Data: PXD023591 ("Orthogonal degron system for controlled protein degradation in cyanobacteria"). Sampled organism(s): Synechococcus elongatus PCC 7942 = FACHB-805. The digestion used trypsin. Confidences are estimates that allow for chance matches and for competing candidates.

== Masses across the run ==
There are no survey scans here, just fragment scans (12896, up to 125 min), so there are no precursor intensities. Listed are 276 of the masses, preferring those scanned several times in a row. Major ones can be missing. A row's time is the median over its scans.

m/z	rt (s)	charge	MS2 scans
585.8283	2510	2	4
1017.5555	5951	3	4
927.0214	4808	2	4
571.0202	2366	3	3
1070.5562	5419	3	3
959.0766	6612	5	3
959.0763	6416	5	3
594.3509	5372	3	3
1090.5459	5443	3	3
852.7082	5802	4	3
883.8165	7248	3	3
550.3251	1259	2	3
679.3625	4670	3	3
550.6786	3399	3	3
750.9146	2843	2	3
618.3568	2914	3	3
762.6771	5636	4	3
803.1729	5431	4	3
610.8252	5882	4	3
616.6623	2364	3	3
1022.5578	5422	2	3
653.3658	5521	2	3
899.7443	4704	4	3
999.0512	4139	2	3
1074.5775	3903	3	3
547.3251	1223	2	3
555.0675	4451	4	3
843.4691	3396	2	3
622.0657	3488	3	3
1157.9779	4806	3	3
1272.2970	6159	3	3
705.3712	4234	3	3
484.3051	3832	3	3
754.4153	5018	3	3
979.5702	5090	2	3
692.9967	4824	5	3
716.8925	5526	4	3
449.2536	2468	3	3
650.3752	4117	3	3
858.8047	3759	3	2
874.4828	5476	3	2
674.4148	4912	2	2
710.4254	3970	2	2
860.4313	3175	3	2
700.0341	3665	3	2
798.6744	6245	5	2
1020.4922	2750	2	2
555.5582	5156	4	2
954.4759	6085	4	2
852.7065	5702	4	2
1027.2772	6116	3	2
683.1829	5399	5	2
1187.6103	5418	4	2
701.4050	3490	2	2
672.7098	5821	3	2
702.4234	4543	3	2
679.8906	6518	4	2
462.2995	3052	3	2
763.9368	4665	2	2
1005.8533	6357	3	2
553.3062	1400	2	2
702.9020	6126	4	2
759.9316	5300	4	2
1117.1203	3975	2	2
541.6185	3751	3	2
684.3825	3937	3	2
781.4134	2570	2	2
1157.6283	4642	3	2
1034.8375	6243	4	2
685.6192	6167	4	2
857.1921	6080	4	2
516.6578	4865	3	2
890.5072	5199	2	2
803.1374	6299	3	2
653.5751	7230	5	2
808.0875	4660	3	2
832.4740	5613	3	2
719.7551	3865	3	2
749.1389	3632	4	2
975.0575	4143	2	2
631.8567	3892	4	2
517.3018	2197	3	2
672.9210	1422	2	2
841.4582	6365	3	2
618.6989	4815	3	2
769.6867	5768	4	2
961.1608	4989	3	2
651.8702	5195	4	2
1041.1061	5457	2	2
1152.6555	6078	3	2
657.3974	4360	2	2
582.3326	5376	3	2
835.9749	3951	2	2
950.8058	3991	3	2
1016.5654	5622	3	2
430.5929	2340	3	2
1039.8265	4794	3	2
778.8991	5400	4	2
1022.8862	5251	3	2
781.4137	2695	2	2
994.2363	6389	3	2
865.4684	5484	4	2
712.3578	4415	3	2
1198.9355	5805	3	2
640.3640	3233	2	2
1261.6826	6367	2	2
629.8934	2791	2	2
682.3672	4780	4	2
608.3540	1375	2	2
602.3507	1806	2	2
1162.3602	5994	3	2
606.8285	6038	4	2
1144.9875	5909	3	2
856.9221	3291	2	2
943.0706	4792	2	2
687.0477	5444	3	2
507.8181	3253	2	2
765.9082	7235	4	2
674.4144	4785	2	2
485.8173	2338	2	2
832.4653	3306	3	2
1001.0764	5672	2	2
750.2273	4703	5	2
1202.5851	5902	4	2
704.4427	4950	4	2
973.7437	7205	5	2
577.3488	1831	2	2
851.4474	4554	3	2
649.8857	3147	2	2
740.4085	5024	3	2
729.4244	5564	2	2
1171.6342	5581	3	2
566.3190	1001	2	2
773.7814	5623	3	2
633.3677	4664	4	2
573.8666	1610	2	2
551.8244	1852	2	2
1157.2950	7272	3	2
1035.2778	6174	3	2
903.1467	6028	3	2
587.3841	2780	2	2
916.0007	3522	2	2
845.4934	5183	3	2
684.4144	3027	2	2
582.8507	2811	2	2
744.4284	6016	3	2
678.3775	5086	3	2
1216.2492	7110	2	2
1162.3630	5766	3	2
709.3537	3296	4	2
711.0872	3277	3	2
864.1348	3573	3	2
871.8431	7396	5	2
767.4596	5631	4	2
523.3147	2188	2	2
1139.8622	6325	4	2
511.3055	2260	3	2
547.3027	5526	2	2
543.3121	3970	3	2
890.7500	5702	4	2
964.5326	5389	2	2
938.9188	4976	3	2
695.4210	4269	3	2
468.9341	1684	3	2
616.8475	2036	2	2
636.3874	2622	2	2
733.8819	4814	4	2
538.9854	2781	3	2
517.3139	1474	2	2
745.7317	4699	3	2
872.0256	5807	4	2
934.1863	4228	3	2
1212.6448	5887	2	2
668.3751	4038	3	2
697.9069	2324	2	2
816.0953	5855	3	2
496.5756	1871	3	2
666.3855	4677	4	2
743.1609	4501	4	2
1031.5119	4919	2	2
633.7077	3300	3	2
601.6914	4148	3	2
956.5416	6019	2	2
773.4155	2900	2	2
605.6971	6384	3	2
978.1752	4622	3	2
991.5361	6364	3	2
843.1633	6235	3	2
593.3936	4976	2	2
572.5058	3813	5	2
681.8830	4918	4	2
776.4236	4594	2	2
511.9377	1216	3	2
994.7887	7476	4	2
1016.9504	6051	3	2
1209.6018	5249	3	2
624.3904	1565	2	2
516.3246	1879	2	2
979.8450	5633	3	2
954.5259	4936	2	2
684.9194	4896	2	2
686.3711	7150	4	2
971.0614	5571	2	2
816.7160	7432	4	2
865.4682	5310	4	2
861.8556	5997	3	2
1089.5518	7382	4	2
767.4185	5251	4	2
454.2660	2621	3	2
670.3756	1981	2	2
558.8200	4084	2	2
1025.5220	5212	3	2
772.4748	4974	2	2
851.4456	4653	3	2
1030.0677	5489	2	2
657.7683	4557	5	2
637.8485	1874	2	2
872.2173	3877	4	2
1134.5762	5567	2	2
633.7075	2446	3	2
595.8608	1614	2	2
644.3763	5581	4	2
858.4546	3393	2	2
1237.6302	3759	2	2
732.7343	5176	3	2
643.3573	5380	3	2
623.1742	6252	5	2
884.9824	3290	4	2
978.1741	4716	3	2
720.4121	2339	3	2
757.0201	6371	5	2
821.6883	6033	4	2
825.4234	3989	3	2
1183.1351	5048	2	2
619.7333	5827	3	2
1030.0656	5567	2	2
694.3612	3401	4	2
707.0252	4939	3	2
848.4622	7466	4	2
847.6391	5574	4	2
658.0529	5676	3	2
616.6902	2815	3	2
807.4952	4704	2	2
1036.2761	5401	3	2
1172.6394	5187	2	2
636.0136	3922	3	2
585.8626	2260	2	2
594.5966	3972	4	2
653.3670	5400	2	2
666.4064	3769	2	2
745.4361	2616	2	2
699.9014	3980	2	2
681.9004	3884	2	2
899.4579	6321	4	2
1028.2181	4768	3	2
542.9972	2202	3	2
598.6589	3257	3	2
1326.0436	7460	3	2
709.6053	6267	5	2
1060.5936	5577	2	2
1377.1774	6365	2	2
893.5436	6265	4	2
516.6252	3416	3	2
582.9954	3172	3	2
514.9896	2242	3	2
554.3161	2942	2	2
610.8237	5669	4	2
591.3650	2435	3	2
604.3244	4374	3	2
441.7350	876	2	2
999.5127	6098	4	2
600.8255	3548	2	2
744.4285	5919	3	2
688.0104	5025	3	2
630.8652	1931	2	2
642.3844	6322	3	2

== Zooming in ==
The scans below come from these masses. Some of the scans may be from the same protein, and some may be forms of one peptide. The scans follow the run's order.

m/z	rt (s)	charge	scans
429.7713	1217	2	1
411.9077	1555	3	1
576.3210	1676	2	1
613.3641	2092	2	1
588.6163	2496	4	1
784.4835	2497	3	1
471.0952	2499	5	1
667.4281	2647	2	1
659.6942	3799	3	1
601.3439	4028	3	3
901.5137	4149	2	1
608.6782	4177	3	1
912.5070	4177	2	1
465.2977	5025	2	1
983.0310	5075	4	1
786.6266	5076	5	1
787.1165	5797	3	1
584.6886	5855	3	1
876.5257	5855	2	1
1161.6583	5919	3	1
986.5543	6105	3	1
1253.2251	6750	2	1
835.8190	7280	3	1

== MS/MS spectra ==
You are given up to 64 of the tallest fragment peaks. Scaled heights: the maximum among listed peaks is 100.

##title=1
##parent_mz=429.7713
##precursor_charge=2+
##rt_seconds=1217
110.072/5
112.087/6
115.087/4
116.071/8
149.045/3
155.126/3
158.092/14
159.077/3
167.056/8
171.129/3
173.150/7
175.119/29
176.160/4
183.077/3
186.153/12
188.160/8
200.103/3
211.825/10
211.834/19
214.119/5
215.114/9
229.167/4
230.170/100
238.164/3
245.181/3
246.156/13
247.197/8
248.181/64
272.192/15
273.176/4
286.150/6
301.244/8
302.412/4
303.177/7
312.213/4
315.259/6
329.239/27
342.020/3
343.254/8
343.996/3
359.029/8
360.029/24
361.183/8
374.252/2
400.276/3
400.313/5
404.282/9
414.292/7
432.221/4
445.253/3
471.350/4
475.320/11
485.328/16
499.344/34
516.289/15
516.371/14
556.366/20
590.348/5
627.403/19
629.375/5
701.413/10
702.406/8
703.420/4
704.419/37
Sequence: (tmt)-IAAAAGR 0.99
Protein: Arginine biosynthesis bifunctional protein ArgJ (argJ, Q5MZY1)
Peak identities:
mz,ion
112.09,Imm-R-NH3
158.09,y_1-NH3
175.12,y_1
200.10,AAG internal
214.12,AAA internal
215.11,y_2-NH3
230.17,intact tag
286.15,y_3-NH3
303.18,y_3
315.26,a_1
343.25,b_1
414.29,b_2
445.25,y_5
485.33,b_3
516.29,y_6
556.37,b_4
627.40,b_5

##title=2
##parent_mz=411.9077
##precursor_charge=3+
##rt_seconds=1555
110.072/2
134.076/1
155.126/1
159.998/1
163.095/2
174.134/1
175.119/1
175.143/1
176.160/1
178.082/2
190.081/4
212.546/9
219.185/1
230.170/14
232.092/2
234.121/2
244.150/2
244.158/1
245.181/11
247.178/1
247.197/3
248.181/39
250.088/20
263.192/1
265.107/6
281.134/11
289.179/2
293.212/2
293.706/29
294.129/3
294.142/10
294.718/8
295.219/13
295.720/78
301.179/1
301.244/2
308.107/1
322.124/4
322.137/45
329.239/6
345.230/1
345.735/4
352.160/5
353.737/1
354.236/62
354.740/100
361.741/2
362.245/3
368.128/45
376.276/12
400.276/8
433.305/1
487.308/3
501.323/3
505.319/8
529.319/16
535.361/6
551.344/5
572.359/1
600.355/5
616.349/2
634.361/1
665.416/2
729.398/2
Sequence: (tmt)-VAEAEEK(tmt) 0.90
Protein: Co-chaperonin GroES (groES, P22880)
Peak identities:
mz,ion
230.17,intact tag
244.16,y_2-H2O(2+)
301.24,a_1
329.24,b_1
376.28,y_1
400.28,b_2
487.31,y_2-H2O
501.32,a_3
505.32,y_2
529.32,b_3
572.36,a_4
600.36,b_4
616.35,y_3-H2O
634.36,y_3
729.40,b_5

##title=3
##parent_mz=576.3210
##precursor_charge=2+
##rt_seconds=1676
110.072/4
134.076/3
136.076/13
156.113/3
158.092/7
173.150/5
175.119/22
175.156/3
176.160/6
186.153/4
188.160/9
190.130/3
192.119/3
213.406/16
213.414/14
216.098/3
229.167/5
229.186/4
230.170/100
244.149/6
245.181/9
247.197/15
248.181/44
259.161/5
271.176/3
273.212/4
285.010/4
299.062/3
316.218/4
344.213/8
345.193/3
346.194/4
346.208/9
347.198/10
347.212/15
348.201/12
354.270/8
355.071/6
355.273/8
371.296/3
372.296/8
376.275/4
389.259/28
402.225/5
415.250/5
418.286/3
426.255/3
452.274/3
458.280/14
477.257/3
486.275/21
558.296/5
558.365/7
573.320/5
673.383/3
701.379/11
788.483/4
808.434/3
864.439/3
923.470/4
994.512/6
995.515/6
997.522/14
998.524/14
Sequence: (tmt)-NAASQYLR 0.90
Protein: Arginine biosynthesis bifunctional protein ArgJ (argJ, Q5MZY1)
Peak identities:
mz,ion
136.08,Imm-Y
158.09,y_1-NH3
175.12,y_1
230.17,intact tag
271.18,y_2-NH3
316.22,a_1
344.21,b_1
415.25,b_2
573.32,b_4
673.38,a_5
701.38,b_5
808.43,y_7
864.44,b_6

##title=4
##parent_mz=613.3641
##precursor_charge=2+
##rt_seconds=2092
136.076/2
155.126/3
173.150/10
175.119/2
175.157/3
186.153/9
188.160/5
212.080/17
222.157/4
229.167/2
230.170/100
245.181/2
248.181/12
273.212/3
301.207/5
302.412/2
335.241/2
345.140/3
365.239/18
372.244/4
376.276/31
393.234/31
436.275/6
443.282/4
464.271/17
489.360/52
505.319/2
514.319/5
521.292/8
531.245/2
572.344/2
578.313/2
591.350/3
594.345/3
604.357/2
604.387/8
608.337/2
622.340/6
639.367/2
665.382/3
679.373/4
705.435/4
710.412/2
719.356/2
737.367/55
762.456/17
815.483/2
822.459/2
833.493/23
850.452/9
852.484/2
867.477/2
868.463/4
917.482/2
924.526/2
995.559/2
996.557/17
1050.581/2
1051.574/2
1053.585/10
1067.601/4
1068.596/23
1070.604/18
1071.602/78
Sequence: (tmt)-YAGTDIK(tmt) 0.99
Protein: Co-chaperonin GroES (groES, P22880)
Peak identities:
mz,ion
136.08,Imm-Y
230.17,intact tag
345.14,AGTD internal
365.24,a_1
376.28,y_1
393.23,b_1
436.28,a_2
464.27,b_2
489.36,y_2
521.29,b_3
594.35,a_4
604.36,p-H2O(2+)
604.39,y_3
622.34,b_4
705.44,y_4
719.36,b_5-H2O
737.37,b_5
762.46,y_5
815.48,y_6-H2O
822.46,a_6
833.49,y_6
850.45,b_6

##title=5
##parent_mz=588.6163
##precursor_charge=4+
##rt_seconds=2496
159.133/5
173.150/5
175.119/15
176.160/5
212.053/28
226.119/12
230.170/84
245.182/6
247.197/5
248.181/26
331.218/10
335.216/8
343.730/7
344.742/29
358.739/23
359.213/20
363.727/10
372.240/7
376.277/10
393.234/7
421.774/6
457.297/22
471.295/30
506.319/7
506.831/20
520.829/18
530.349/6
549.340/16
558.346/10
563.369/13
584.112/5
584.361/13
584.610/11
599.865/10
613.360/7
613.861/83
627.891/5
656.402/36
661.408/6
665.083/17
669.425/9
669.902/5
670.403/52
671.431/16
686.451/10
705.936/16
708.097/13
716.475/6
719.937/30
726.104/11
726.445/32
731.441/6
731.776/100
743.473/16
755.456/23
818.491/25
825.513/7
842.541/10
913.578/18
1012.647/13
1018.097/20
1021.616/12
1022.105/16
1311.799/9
Sequence: (tmt)-EK(tmt)PQVGEIVAVGPGK(tmt)R 0.99
Protein: Co-chaperonin GroES (groES, P22880)
Peak identities:
mz,ion
175.12,y_1
226.12,PQ internal
230.17,intact tag
331.22,a_1
335.22,y_4-NH3(2+)
343.73,y_4(2+)
358.74,b_2(2+)
359.21,b_1
363.73,y_5-NH3(2+)
372.24,y_5(2+)
421.77,y_6(2+)
457.30,y_7(2+)
471.30,b_4(2+)
506.83,y_8(2+)
520.83,b_5(2+)
549.34,b_6(2+)
563.37,y_9(2+)
584.11,p-H2O(4+)
584.36,p-NH3(4+)
584.61,p-NH3(4+) 13C
613.86,b_7(2+)
627.89,y_10(2+)
656.40,y_11(2+)
665.08,y_15(3+)
669.43,y_4-NH3
670.40,b_8(2+)
686.45,y_4
705.94,y_12(2+)
716.48,b_2
719.94,b_9(2+)
726.45,b_15(3+)
743.47,y_5
755.46,b_10(2+)
818.49,y_14(2+)
825.51,y_6-NH3
842.54,y_6
913.58,y_7
1012.65,y_8
1311.80,y_11

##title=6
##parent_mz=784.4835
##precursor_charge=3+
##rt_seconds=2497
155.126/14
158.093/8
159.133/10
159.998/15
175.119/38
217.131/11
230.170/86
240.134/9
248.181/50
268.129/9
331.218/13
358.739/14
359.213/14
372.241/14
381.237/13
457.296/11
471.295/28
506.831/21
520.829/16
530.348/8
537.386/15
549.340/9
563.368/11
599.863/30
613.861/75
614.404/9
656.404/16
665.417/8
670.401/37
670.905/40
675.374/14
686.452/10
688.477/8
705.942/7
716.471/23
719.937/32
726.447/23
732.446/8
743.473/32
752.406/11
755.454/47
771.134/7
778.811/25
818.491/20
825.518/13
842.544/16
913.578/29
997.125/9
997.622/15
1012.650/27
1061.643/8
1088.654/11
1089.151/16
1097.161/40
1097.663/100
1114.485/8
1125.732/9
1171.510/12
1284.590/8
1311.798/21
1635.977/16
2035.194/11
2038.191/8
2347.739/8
Same neutral mass as scan 5, in a different charge state and at about the same time. Recurring here: that scan's y_7(2+), y_8, y_8(2+), y_9(2+), y_11, y_11(2+), y_12(2+) and y_14(2+).
Sequence: (tmt)-EK(tmt)PQVGEIVAVGPGK(tmt)R 0.99
Protein: Co-chaperonin GroES (groES, P22880)
Peak identities:
mz,ion
158.09,y_1-NH3
175.12,y_1
230.17,intact tag
331.22,a_1
358.74,b_2(2+)
359.21,b_1
372.24,y_5(2+)
457.30,y_7(2+)
471.30,b_4(2+)
506.83,y_8(2+)
520.83,b_5(2+)
549.34,b_6(2+)
563.37,y_9(2+)
613.86,b_7(2+)
656.40,y_11(2+)
670.40,b_8(2+)
670.91,b_8(2+) 13C
686.45,y_4
688.48,a_2
705.94,y_12(2+)
716.47,b_2
719.94,b_9(2+)
726.45,y_5-NH3
743.47,y_5
755.45,b_10(2+)
778.81,p-NH3(3+)
818.49,y_14(2+)
825.52,y_6-NH3
842.54,y_6
913.58,y_7
997.13,y_15(2+)
997.62,y_15(2+) 13C
1012.65,y_8
1097.66,b_6
1125.73,y_9
1311.80,y_11
1635.98,y_14

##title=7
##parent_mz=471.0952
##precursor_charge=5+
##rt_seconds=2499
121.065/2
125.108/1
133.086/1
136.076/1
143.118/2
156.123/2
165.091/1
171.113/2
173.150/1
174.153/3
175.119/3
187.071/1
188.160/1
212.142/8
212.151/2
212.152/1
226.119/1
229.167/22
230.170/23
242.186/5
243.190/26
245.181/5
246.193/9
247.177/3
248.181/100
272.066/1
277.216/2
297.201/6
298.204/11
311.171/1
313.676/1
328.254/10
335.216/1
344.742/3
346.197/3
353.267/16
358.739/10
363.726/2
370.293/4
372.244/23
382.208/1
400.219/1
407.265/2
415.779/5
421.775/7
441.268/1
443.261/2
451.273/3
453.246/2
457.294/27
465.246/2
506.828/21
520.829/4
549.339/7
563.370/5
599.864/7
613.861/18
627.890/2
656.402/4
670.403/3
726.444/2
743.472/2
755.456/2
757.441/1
Same neutral mass as scan 5, at another charge and at about the same time. Shared peaks include that scan's y_5, y_5(2+), y_6(2+), y_7(2+), y_8(2+), y_9(2+), y_10(2+) and y_11(2+).
Sequence: (tmt)-EK(tmt)PQVGEIVAVGPGK(tmt)R 0.99
Protein: Co-chaperonin GroES (groES, P22880)
Peak identities:
mz,ion
175.12,y_1
230.17,intact tag
311.17,VGPG internal
335.22,y_4-NH3(2+)
358.74,b_2(2+)
363.73,y_5-NH3(2+)
372.24,y_5(2+)
382.21,PQVG internal
407.27,b_3(2+)
421.78,y_6(2+)
457.29,y_7(2+)
506.83,y_8(2+)
520.83,b_5(2+)
549.34,b_6(2+)
563.37,y_9(2+)
613.86,b_7(2+)
627.89,y_10(2+)
656.40,y_11(2+)
670.40,b_8(2+)
726.44,b_15(3+)
743.47,y_5
755.46,b_10(2+)

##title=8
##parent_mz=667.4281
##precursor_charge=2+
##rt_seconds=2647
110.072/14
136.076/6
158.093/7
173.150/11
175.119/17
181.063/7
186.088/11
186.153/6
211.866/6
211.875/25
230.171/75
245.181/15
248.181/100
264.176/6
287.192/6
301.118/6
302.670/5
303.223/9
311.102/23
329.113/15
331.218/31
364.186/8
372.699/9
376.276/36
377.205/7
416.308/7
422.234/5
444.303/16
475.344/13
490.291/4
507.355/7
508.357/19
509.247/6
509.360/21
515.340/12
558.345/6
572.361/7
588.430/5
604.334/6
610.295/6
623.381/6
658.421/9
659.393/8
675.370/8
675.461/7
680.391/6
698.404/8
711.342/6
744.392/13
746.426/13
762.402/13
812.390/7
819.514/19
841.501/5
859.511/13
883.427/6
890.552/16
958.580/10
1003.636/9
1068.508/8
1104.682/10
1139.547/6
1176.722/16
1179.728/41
Sequence: (tmt)-TIAGSSLVK(tmt) 0.99
Protein: Arginine biosynthesis bifunctional protein ArgJ (argJ, Q5MZY1)
Peak identities:
mz,ion
230.17,intact tag
303.22,a_1
331.22,b_1
376.28,y_1
416.31,a_2
444.30,b_2
475.34,y_2
515.34,b_3
572.36,b_4
588.43,y_3
658.42,p-H2O(2+)
659.39,b_5
675.46,y_4
746.43,b_6
819.51,y_6
841.50,b_7-H2O
859.51,b_7
890.55,y_7
958.58,b_8
1003.64,y_8

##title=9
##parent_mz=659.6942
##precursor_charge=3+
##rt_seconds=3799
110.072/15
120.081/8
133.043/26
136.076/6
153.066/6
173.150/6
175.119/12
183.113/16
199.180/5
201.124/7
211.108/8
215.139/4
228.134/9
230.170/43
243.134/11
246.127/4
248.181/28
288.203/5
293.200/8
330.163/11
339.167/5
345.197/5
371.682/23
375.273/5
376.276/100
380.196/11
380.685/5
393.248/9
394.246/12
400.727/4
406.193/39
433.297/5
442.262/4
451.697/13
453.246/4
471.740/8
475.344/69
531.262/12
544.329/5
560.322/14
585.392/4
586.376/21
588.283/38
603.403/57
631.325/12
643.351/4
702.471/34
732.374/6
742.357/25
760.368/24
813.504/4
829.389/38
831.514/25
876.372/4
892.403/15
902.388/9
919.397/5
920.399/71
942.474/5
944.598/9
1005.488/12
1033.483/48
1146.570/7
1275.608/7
Sequence: (tmt)-DGEGATC(cam)LIEVQVK(tmt) 0.99
Protein: Arginine biosynthesis bifunctional protein ArgJ (argJ, Q5MZY1)
Peak identities:
mz,ion
133.04,Imm-C(cam)
215.14,IE-CO internal
228.13,VQ internal
230.17,intact tag
243.13,IE internal
345.20,b_1
376.28,y_1
475.34,y_2
531.26,b_3
585.39,y_3-H2O
586.38,y_3-NH3
588.28,b_4
603.40,y_3
702.47,y_4
732.37,a_6
742.36,b_6-H2O
760.37,b_6
813.50,y_5-H2O
831.51,y_5
892.40,a_7
902.39,b_7-H2O
920.40,b_7
944.60,y_6
1005.49,a_8
1033.48,b_8
1146.57,b_9
1275.61,b_10

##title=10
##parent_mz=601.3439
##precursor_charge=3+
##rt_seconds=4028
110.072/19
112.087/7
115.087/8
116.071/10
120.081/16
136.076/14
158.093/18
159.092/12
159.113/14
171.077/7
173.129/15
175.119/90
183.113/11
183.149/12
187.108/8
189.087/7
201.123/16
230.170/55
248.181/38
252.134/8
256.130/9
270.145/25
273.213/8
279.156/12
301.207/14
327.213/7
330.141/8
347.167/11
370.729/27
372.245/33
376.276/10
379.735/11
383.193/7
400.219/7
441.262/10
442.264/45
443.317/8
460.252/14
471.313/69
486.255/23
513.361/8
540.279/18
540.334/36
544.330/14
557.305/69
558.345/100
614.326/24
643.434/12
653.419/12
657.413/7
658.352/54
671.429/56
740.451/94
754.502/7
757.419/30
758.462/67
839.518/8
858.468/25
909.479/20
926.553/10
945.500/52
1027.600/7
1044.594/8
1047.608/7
Sequence: (tmt)-AAVSLSVSTVTPLGDR 0.99
Protein: Co-chaperonin GroES (groES, P22880)
Peak identities:
mz,ion
112.09,Imm-R-NH3
158.09,y_1-NH3
159.11,VS-CO internal
171.08,ST-H2O internal
173.13,SL-CO internal
175.12,y_1
183.11,SL-H2O internal
187.11,VS internal
189.09,ST internal
201.12,SL internal
230.17,intact tag
273.21,a_1
279.16,y_5(2+)
301.21,b_1
330.14,y_3-NH3
347.17,y_3
372.25,b_2
383.19,PLGD internal
443.32,a_3
460.25,y_4
471.31,b_3
540.28,y_5-NH3
540.33,b_4-H2O
557.31,y_5
558.35,b_4
643.43,a_5
653.42,b_5-H2O
658.35,y_6
671.43,b_5
740.45,b_6-H2O
757.42,y_7
758.46,b_6
839.52,b_7-H2O
858.47,y_8
926.55,b_8-H2O
945.50,y_9
1027.60,b_9-H2O

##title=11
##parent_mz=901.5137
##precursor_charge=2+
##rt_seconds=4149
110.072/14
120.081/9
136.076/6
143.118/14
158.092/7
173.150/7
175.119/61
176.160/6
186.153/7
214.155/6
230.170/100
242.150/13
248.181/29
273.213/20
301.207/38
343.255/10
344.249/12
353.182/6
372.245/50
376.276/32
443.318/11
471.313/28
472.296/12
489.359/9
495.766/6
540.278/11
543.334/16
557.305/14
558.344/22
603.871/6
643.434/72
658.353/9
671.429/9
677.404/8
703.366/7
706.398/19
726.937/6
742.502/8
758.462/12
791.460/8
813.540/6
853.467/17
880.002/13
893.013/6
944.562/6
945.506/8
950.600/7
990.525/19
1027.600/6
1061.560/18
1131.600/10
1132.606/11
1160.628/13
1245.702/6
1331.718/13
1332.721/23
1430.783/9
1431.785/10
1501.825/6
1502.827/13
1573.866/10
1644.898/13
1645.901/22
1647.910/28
Same neutral mass as scan 10, in a different charge state, but 2 min later. The peaks in common include scan 10's b_3, b_4, b_5, b_6, y_1, y_5, y_6 and y_9.
Sequence: (tmt)-AAVSLSVSTVTPLGDR 0.99
Protein: Co-chaperonin GroES (groES, P22880)
Peak identities:
mz,ion
158.09,y_1-NH3
175.12,y_1
230.17,intact tag
273.21,a_1
301.21,b_1
344.25,a_2
372.25,b_2
443.32,a_3
471.31,b_3
540.28,y_5-NH3
557.31,y_5
558.34,b_4
658.35,y_6
671.43,b_5
758.46,b_6
944.56,b_8
945.51,y_9
1027.60,b_9-H2O
1131.60,y_11
1132.61,y_11 13C
1331.72,y_13
1430.78,y_14
1431.79,y_14 13C
1501.83,y_15
Probably mixed in: (tmt)-LEAYFHAVPGLK(tmt), charge 2, m/z 902.03; its peaks: y_1 376.28, b_2 472.30, y_2 489.36, b_3 543.33, y_4 643.43, b_4 706.40, y_5 742.50, y_6 813.54, b_5 853.47, y_7 950.60, b_6 990.53, b_7 1061.56, b_8 1160.63

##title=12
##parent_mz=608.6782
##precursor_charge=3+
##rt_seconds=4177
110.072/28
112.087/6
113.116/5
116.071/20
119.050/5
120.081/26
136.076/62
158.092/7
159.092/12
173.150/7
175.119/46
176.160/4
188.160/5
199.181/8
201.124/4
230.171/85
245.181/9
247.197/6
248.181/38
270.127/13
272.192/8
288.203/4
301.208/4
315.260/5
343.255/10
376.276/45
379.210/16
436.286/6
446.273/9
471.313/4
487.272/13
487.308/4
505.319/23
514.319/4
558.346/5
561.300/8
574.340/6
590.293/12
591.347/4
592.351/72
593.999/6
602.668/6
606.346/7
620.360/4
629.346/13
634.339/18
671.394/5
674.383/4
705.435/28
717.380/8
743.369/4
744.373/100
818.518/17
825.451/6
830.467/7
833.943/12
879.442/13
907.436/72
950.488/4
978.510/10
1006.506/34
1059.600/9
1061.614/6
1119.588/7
Sequence: (tmt)-LGNDDYVLLSEK(tmt) 0.99
Protein: Co-chaperonin GroES (groES, P22880)
Peak identities:
mz,ion
136.08,Imm-Y
201.12,LS internal
230.17,intact tag
315.26,a_1
343.26,b_1
376.28,y_1
487.31,y_2-H2O
505.32,y_2
514.32,b_3
574.34,y_3-H2O
592.35,y_3
602.67,p-H2O(3+)
629.35,b_4
705.44,y_4
744.37,b_5
818.52,y_5
879.44,a_6
907.44,b_6
978.51,a_7
1006.51,b_7
1119.59,b_8

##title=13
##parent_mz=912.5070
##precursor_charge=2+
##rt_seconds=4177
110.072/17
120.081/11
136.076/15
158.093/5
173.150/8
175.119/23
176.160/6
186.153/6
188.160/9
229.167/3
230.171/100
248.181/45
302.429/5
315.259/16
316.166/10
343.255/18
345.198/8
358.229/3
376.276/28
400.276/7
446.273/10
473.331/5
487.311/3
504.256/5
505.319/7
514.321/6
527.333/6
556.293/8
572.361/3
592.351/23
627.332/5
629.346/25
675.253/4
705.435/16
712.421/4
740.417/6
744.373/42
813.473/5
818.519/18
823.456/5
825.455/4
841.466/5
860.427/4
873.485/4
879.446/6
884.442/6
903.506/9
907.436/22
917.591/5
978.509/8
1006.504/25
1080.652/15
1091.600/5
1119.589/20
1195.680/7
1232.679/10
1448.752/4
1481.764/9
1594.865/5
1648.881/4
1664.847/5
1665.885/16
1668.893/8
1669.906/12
Same neutral mass as scan 12, in a different charge state and at about the same time. Shared peaks include scan 12's b_6, b_7, b_8, y_1, y_2, y_3, y_4 and y_5.
Sequence: (tmt)-LGNDDYVLLSEK(tmt) 0.99
Protein: Co-chaperonin GroES (groES, P22880)
Peak identities:
mz,ion
136.08,Imm-Y
230.17,intact tag
315.26,a_1
343.26,b_1
376.28,y_1
400.28,b_2
487.31,y_2-H2O
505.32,y_2
514.32,b_3
592.35,y_3
629.35,b_4
705.44,y_4
744.37,b_5
818.52,y_5
879.45,a_6
903.51,p-H2O(2+)
907.44,b_6
917.59,y_6
978.51,a_7
1006.50,b_7
1080.65,y_7
1091.60,a_8
1119.59,b_8
1195.68,y_8
1232.68,b_9
1448.75,b_11
1481.76,y_11

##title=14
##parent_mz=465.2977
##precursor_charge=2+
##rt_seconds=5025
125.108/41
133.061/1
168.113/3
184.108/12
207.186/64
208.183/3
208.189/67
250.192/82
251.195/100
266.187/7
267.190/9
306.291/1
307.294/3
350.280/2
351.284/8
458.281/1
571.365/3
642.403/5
Sequence: (tmt)-DILAVVA 0.90
Protein: Co-chaperonin GroES (groES, P22880)
Peak identities:
mz,ion
458.28,b_2
571.37,b_3
642.40,b_4

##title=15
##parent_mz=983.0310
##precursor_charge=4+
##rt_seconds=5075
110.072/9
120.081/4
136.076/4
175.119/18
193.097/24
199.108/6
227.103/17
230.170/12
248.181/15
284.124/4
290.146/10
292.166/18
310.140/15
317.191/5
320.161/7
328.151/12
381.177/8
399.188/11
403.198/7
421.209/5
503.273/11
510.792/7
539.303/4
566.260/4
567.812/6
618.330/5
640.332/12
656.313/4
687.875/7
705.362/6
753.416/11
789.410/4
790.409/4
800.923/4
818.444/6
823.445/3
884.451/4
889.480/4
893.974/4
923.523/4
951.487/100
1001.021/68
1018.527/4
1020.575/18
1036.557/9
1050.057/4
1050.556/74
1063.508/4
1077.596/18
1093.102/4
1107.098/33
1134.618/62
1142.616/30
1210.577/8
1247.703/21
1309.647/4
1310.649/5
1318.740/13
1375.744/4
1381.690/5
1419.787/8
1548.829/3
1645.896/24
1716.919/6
Sequence: (tmt)-SATESIAESIRPESVDVVIAPETAIGGPGILHWAAR 0.99
Protein: Uncharacterized lipoprotein syc1174_c (syc1174_c, P08452)
Peak identities:
mz,ion
110.07,Imm-H
175.12,y_1
199.11,PE-CO internal
227.10,PE internal
230.17,intact tag
310.14,PET-H2O internal
317.19,y_3
328.15,PET internal
399.19,APET internal
503.27,y_4
510.79,y_9(2+)
539.30,y_10(2+)
567.81,y_11(2+)
618.33,b_4
640.33,y_5
687.88,b_11(2+)
705.36,b_5
753.42,y_6
800.92,b_13(2+)
818.44,b_6
823.45,y_16(2+)
889.48,b_7
893.97,b_15(2+)
923.52,y_8
951.49,b_16(2+)
1001.02,b_17(2+)
1018.53,b_8
1020.58,y_9
1050.56,b_18(2+)
1077.60,y_10
1107.10,b_19(2+)
1134.62,y_11
1142.62,b_20(2+)
1247.70,y_12
1318.74,y_13
1419.79,y_14
1548.83,y_15
1645.90,y_16
1716.92,y_17

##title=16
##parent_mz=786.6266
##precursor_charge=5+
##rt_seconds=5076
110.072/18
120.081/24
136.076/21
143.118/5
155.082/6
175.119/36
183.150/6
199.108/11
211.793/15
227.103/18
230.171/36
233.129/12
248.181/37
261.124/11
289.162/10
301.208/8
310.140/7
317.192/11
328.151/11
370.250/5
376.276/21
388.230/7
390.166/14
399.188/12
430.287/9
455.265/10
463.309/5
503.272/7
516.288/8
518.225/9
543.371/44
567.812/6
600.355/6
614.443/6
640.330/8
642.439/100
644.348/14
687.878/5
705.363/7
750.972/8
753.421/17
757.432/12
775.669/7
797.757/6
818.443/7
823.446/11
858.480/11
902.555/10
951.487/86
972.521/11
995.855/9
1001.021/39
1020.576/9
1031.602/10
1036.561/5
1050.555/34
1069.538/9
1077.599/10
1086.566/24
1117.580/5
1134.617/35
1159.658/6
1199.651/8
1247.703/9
Same neutral mass as scan 15, at another charge and at about the same time. The peaks in common include scan 15's y_5, y_6, y_9, y_10, y_11, y_11(2+), y_12 and y_16(2+).
Sequence: (tmt)-SATESIAESIRPESVDVVIAPETAIGGPGILHWAAR 0.90
Protein: Uncharacterized lipoprotein syc1174_c (syc1174_c, P08452)
Peak identities:
mz,ion
110.07,Imm-H
175.12,y_1
230.17,intact tag
310.14,PET-H2O internal
317.19,y_3
328.15,PET internal
399.19,APET internal
503.27,y_4
567.81,y_11(2+)
640.33,y_5
687.88,b_11(2+)
705.36,b_5
753.42,y_6
818.44,b_6
823.45,y_16(2+)
951.49,b_16(2+)
1001.02,b_17(2+)
1020.58,y_9
1050.56,b_18(2+)
1077.60,y_10
1134.62,y_11
1247.70,y_12
Probably mixed in: (tmt)-SLLVPYEQLNNTLQQVNR, charge 3, m/z 786.77; its peaks: y_2 289.16, y_3 388.23, b_2 430.29, y_4 516.29, b_3 543.37, b_4 642.44, y_5 644.35, y_6 757.43, y_7 858.48, b_6 902.56, y_8 972.52, b_7 1031.60, y_9 1086.57, b_8 1159.66, y_10 1199.65

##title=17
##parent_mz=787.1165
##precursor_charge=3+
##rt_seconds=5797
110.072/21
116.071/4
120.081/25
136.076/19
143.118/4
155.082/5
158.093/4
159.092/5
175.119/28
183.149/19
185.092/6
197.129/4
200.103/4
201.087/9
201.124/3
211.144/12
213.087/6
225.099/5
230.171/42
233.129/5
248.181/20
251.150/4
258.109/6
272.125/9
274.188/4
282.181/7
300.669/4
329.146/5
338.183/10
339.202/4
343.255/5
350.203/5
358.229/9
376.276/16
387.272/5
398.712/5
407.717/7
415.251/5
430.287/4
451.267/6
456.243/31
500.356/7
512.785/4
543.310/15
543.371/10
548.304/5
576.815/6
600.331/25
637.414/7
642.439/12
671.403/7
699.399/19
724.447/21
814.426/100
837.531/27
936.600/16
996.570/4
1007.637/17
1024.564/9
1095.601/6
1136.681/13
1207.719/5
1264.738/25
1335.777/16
Sequence: (tmt)-QGQGVDPLAGAEAVISHLIVR 0.99
Protein: Uncharacterized lipoprotein syc1174_c (syc1174_c, P08452)
Peak identities:
mz,ion
110.07,Imm-H
158.09,y_1-NH3
175.12,y_1
183.15,PL-CO internal
185.09,DP-CO internal
200.10,AGA internal
201.09,AE internal
201.12,IS internal
211.14,PL internal
213.09,DP internal
225.10,SH internal
230.17,intact tag
251.15,HL internal
258.11,GAE internal
272.13,GVD internal
274.19,y_2
282.18,PLA internal
329.15,AGAE internal
338.18,ISH internal
339.20,PLAG internal
358.23,b_1
387.27,y_3
415.25,b_2
451.27,ISHL internal
500.36,y_4
543.31,b_3
600.33,b_4
637.41,y_5
671.40,a_5
699.40,b_5
724.45,y_6
814.43,b_6
837.53,y_7
936.60,y_8
996.57,a_8
1007.64,y_9
1024.56,b_8
1095.60,b_9
1136.68,y_10
1207.72,y_11
1264.74,y_12
1335.78,y_13

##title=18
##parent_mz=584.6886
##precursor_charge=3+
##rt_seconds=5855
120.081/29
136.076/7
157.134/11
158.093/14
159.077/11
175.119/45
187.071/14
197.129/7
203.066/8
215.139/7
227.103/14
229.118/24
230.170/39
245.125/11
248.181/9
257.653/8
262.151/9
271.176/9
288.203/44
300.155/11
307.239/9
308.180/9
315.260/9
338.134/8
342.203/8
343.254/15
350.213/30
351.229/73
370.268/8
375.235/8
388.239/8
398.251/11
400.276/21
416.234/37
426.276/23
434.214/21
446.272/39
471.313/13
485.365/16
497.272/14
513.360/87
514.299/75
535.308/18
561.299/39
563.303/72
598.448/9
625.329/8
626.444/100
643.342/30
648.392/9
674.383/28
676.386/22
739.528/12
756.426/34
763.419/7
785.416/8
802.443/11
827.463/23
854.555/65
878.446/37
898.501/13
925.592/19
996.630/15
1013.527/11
Sequence: (tmt)-IGLLLDAAIEPELR 0.99
Protein: Uncharacterized lipoprotein syc1174_c (syc1174_c, P08452)
Peak identities:
mz,ion
158.09,y_1-NH3
159.08,DA-CO internal
175.12,y_1
187.07,DA internal
227.10,EP internal
229.12,LD internal
230.17,intact tag
257.65,y_4(2+)
271.18,y_2-NH3
288.20,y_2
300.16,LDA internal
315.26,a_1
342.20,LLD internal
343.25,b_1
400.28,b_2
485.37,a_3
497.27,y_4-NH3
513.36,b_3
514.30,y_4
598.45,a_4
625.33,y_5-H2O
626.44,b_4
643.34,y_5
739.53,b_5
756.43,y_6
827.46,y_7
854.56,b_6
898.50,y_8
925.59,b_7
996.63,b_8
1013.53,y_9
Probably mixed in: (tmt)-GEFLSDAQLDALSR, charge 3, m/z 584.31; its peaks: y_2 262.15, y_3 375.24, b_2 416.23, y_4 446.27, y_5 561.30, b_3 563.30, y_6 674.38, b_4 676.39, b_5 763.42, y_7 802.44, b_6 878.45

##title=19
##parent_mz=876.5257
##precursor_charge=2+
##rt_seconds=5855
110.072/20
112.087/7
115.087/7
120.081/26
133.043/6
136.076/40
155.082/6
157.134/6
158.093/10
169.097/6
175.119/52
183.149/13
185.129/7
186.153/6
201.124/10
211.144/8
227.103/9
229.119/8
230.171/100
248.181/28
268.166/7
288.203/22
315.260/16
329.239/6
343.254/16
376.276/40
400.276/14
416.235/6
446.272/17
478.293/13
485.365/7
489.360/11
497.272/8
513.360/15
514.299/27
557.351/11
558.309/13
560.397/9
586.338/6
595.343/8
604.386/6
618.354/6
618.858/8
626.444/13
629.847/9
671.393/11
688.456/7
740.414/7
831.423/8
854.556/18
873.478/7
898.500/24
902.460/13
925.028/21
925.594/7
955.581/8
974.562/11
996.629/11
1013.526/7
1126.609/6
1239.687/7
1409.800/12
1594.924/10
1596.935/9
Same neutral mass as scan 18, in a different charge state and at about the same time. Recurring here: that scan's b_6, b_7, b_8, y_1, y_2, y_4, y_8 and y_9.
Sequence: (tmt)-IGLLLDAAIEPELR 0.99
Protein: Uncharacterized lipoprotein syc1174_c (syc1174_c, P08452)
Peak identities:
mz,ion
112.09,Imm-R-NH3
158.09,y_1-NH3
175.12,y_1
230.17,intact tag
288.20,y_2
315.26,a_1
343.25,b_1
400.28,b_2
485.37,a_3
497.27,y_4-NH3
513.36,b_3
514.30,y_4
626.44,b_4
854.56,b_6
898.50,y_8
925.59,b_7
996.63,b_8
1013.53,y_9
1126.61,y_10
1239.69,y_11
1409.80,y_13

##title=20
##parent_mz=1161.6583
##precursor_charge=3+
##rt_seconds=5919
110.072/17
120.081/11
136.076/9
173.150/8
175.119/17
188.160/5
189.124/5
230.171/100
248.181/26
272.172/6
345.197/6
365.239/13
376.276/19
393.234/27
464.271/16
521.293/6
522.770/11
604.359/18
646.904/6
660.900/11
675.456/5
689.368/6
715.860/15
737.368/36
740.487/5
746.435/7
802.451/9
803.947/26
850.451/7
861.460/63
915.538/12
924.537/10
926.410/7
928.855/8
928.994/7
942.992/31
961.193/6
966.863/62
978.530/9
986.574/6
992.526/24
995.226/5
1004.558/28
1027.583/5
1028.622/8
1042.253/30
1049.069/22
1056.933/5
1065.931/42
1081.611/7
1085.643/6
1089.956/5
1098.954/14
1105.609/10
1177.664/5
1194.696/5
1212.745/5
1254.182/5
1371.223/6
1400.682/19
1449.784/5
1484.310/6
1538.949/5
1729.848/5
Against scan 4, this peptide measures about 2257.24 Da heavier. Recurring here: scan 4's b_1, b_2, b_3, b_5 and b_6.
Sequence: (tmt)-YAGTDIK(tmt)LGNDDYVLLSEK(tmt)DILAVVA 0.99
Protein: Co-chaperonin GroES (groES, P22880)
Peak identities:
mz,ion
136.08,Imm-Y
189.12,y_2
230.17,intact tag
365.24,a_1
393.23,b_1
464.27,b_2
521.29,b_3
604.36,b_7(2+)
660.90,b_8(2+)
689.37,SEK(tmt)D internal
737.37,b_5
746.44,b_10(2+)
803.95,b_11(2+)
850.45,b_6
861.46,b_12(2+)
942.99,b_13(2+)
992.53,b_14(2+)
1049.07,b_15(2+)
1105.61,b_16(2+)
1449.78,b_20(2+)

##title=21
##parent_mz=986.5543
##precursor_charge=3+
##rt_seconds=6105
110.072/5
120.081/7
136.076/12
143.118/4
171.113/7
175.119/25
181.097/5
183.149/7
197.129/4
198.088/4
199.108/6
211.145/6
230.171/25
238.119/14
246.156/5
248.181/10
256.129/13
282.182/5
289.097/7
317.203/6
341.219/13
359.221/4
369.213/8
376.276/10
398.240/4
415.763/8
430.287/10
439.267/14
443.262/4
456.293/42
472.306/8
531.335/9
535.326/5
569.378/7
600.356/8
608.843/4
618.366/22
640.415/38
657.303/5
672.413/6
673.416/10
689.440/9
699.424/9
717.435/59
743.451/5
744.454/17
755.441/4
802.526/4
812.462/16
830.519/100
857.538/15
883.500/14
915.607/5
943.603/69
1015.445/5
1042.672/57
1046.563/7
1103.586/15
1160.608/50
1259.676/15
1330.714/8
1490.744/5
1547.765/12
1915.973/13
Sequence: (tmt)-SLTSVLIVPTGIGC(cam)AVGGYAGDALPLAR 0.99
Protein: Uncharacterized lipoprotein syc1174_c (syc1174_c, P08452)
Peak identities:
mz,ion
136.08,Imm-Y
143.12,GI-CO internal
171.11,GI internal
175.12,y_1
181.10,PT-H2O internal
183.15,LP-CO internal
197.13,VP internal
199.11,PT internal
211.15,LP internal
230.17,intact tag
238.12,PTG-H2O internal
246.16,y_2
256.13,PTG internal
282.18,ALP internal
289.10,GC(cam)A internal
317.20,b_1
369.21,PTGI internal
430.29,b_2
439.27,y_4-NH3
456.29,y_4
531.34,b_3
569.38,y_5
600.36,b_4-H2O
618.37,b_4
640.42,y_6
689.44,a_5
699.42,b_5-H2O
717.44,b_5
755.44,y_7
802.53,a_6
812.46,y_8
830.52,b_6
883.50,y_9
915.61,a_7
943.60,b_7
1042.67,b_8
1046.56,y_10
1103.59,y_11
1160.61,y_12
1259.68,y_13
1330.71,y_14
1490.74,y_15
1547.77,y_16
1915.97,y_20

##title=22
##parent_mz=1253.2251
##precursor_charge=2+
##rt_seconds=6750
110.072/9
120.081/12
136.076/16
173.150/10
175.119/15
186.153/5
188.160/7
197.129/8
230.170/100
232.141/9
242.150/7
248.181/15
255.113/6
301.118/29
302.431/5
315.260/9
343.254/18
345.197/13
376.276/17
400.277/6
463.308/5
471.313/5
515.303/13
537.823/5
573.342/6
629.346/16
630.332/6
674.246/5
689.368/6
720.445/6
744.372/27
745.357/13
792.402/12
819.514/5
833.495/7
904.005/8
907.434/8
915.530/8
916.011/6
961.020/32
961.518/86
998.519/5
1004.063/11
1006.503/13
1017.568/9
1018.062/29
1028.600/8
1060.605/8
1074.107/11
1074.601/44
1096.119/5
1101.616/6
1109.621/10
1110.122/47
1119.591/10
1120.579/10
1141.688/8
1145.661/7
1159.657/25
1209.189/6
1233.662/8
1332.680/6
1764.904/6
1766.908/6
Against scan 12, the neutral mass is about 681.42 Da heavier. The peaks in common include scan 12's b_1, b_4, b_5, b_6, b_7 and b_8.
Sequence: (tmt)-LGNDDYVLLSEK(tmt)DILAVVA 0.90
Protein: Co-chaperonin GroES (groES, P22880)
Peak identities:
mz,ion
136.08,Imm-Y
230.17,intact tag
315.26,a_1
343.25,b_1
400.28,b_2
629.35,b_4
689.37,SEK(tmt)D internal
744.37,b_5
907.43,b_6
961.02,b_13(2+)
1006.50,b_7
1017.57,b_14(2+)
1074.11,b_15(2+)
1109.62,b_16(2+)
1119.59,b_8

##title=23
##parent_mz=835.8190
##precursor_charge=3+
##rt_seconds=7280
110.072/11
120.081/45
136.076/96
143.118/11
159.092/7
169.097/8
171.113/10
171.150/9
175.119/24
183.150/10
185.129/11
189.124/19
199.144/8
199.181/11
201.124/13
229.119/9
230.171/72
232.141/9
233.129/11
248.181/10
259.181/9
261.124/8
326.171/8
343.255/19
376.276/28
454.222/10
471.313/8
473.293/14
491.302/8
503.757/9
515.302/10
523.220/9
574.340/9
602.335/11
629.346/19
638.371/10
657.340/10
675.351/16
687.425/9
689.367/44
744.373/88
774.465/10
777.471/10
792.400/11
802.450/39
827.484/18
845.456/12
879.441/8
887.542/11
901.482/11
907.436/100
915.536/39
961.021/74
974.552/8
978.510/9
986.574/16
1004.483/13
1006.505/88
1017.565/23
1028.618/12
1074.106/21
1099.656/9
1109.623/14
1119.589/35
The same neutral mass as scan 22, in a different charge state, but 9 min later. The peaks in common include that scan's b_5, b_6, b_7, b_8, b_13(2+), b_14(2+), b_15(2+) and b_16(2+).
Sequence: (tmt)-LGNDDYVLLSEK(tmt)DILAVVA 0.90
Protein: Co-chaperonin GroES (groES, P22880)
Peak identities:
mz,ion
136.08,Imm-Y
171.11,y_2-H2O
171.15,VV-CO internal
185.13,LA internal
189.12,y_2
199.14,VV internal
201.12,LS internal
229.12,DI internal
230.17,intact tag
343.26,b_1
473.29,K(tmt)D internal
574.34,SEK(tmt) internal
602.34,EK(tmt)D internal
629.35,b_4
687.43,LSEK(tmt) internal
689.37,SEK(tmt)D internal
744.37,b_5
879.44,a_6
907.44,b_6
961.02,b_13(2+)
978.51,a_7
1006.51,b_7
1017.57,b_14(2+)
1074.11,b_15(2+)
1109.62,b_16(2+)
1119.59,b_8

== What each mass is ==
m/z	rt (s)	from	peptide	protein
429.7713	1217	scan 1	(tmt)-IAAAAGR	argJ
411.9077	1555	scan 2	(tmt)-VAEAEEK(tmt)	groES
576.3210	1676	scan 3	(tmt)-NAASQYLR	argJ
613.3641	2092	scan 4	(tmt)-YAGTDIK(tmt)	groES
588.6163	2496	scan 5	(tmt)-EK(tmt)PQVGEIVAVGPGK(tmt)R	groES
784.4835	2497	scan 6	(tmt)-EK(tmt)PQVGEIVAVGPGK(tmt)R	groES
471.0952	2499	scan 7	(tmt)-EK(tmt)PQVGEIVAVGPGK(tmt)R	groES
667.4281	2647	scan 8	(tmt)-TIAGSSLVK(tmt)	argJ
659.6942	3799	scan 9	(tmt)-DGEGATC(cam)LIEVQVK(tmt)	argJ
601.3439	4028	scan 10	(tmt)-AAVSLSVSTVTPLGDR	groES
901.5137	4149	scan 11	(tmt)-AAVSLSVSTVTPLGDR	groES
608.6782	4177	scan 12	(tmt)-LGNDDYVLLSEK(tmt)	groES
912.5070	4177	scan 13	(tmt)-LGNDDYVLLSEK(tmt)	groES
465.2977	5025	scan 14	(tmt)-DILAVVA	groES
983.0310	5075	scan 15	(tmt)-SATESIAESIRPESVDVVIAPETAIGGPGILHWAAR	syc1174_c
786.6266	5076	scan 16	(tmt)-SATESIAESIRPESVDVVIAPETAIGGPGILHWAAR	syc1174_c
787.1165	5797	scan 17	(tmt)-QGQGVDPLAGAEAVISHLIVR	syc1174_c
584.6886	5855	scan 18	(tmt)-IGLLLDAAIEPELR	syc1174_c
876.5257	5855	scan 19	(tmt)-IGLLLDAAIEPELR	syc1174_c
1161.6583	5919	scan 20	(tmt)-YAGTDIK(tmt)LGNDDYVLLSEK(tmt)DILAVVA	groES
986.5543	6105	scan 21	(tmt)-SLTSVLIVPTGIGC(cam)AVGGYAGDALPLAR	syc1174_c
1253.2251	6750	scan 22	(tmt)-LGNDDYVLLSEK(tmt)DILAVVA	groES
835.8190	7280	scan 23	(tmt)-LGNDDYVLLSEK(tmt)DILAVVA	groES

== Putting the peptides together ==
- Scans 1, 3, 8 and 9: 4 peptides of Arginine biosynthesis bifunctional protein ArgJ (argJ, Q5MZY1). These scans cover residues 277-290, 304-312, 325-331 and 362-369 of its 415 residues.
- Scans 2, 4, 5, 6, 7, 10, 11, 12, 13, 14, 20, 22 and 23: 8 peptides of Co-chaperonin GroES (groES, P22880). These scans cover residues 2-17, 22-28, 41-56 and 78-103 of its 103 residues.
- Scans 15, 16, 17, 18, 19 and 21: 4 peptides of Uncharacterized lipoprotein syc1174_c (syc1174_c, P08452). These scans cover residues 5-32, 86-99, 184-204 and 254-289 of its 359 residues.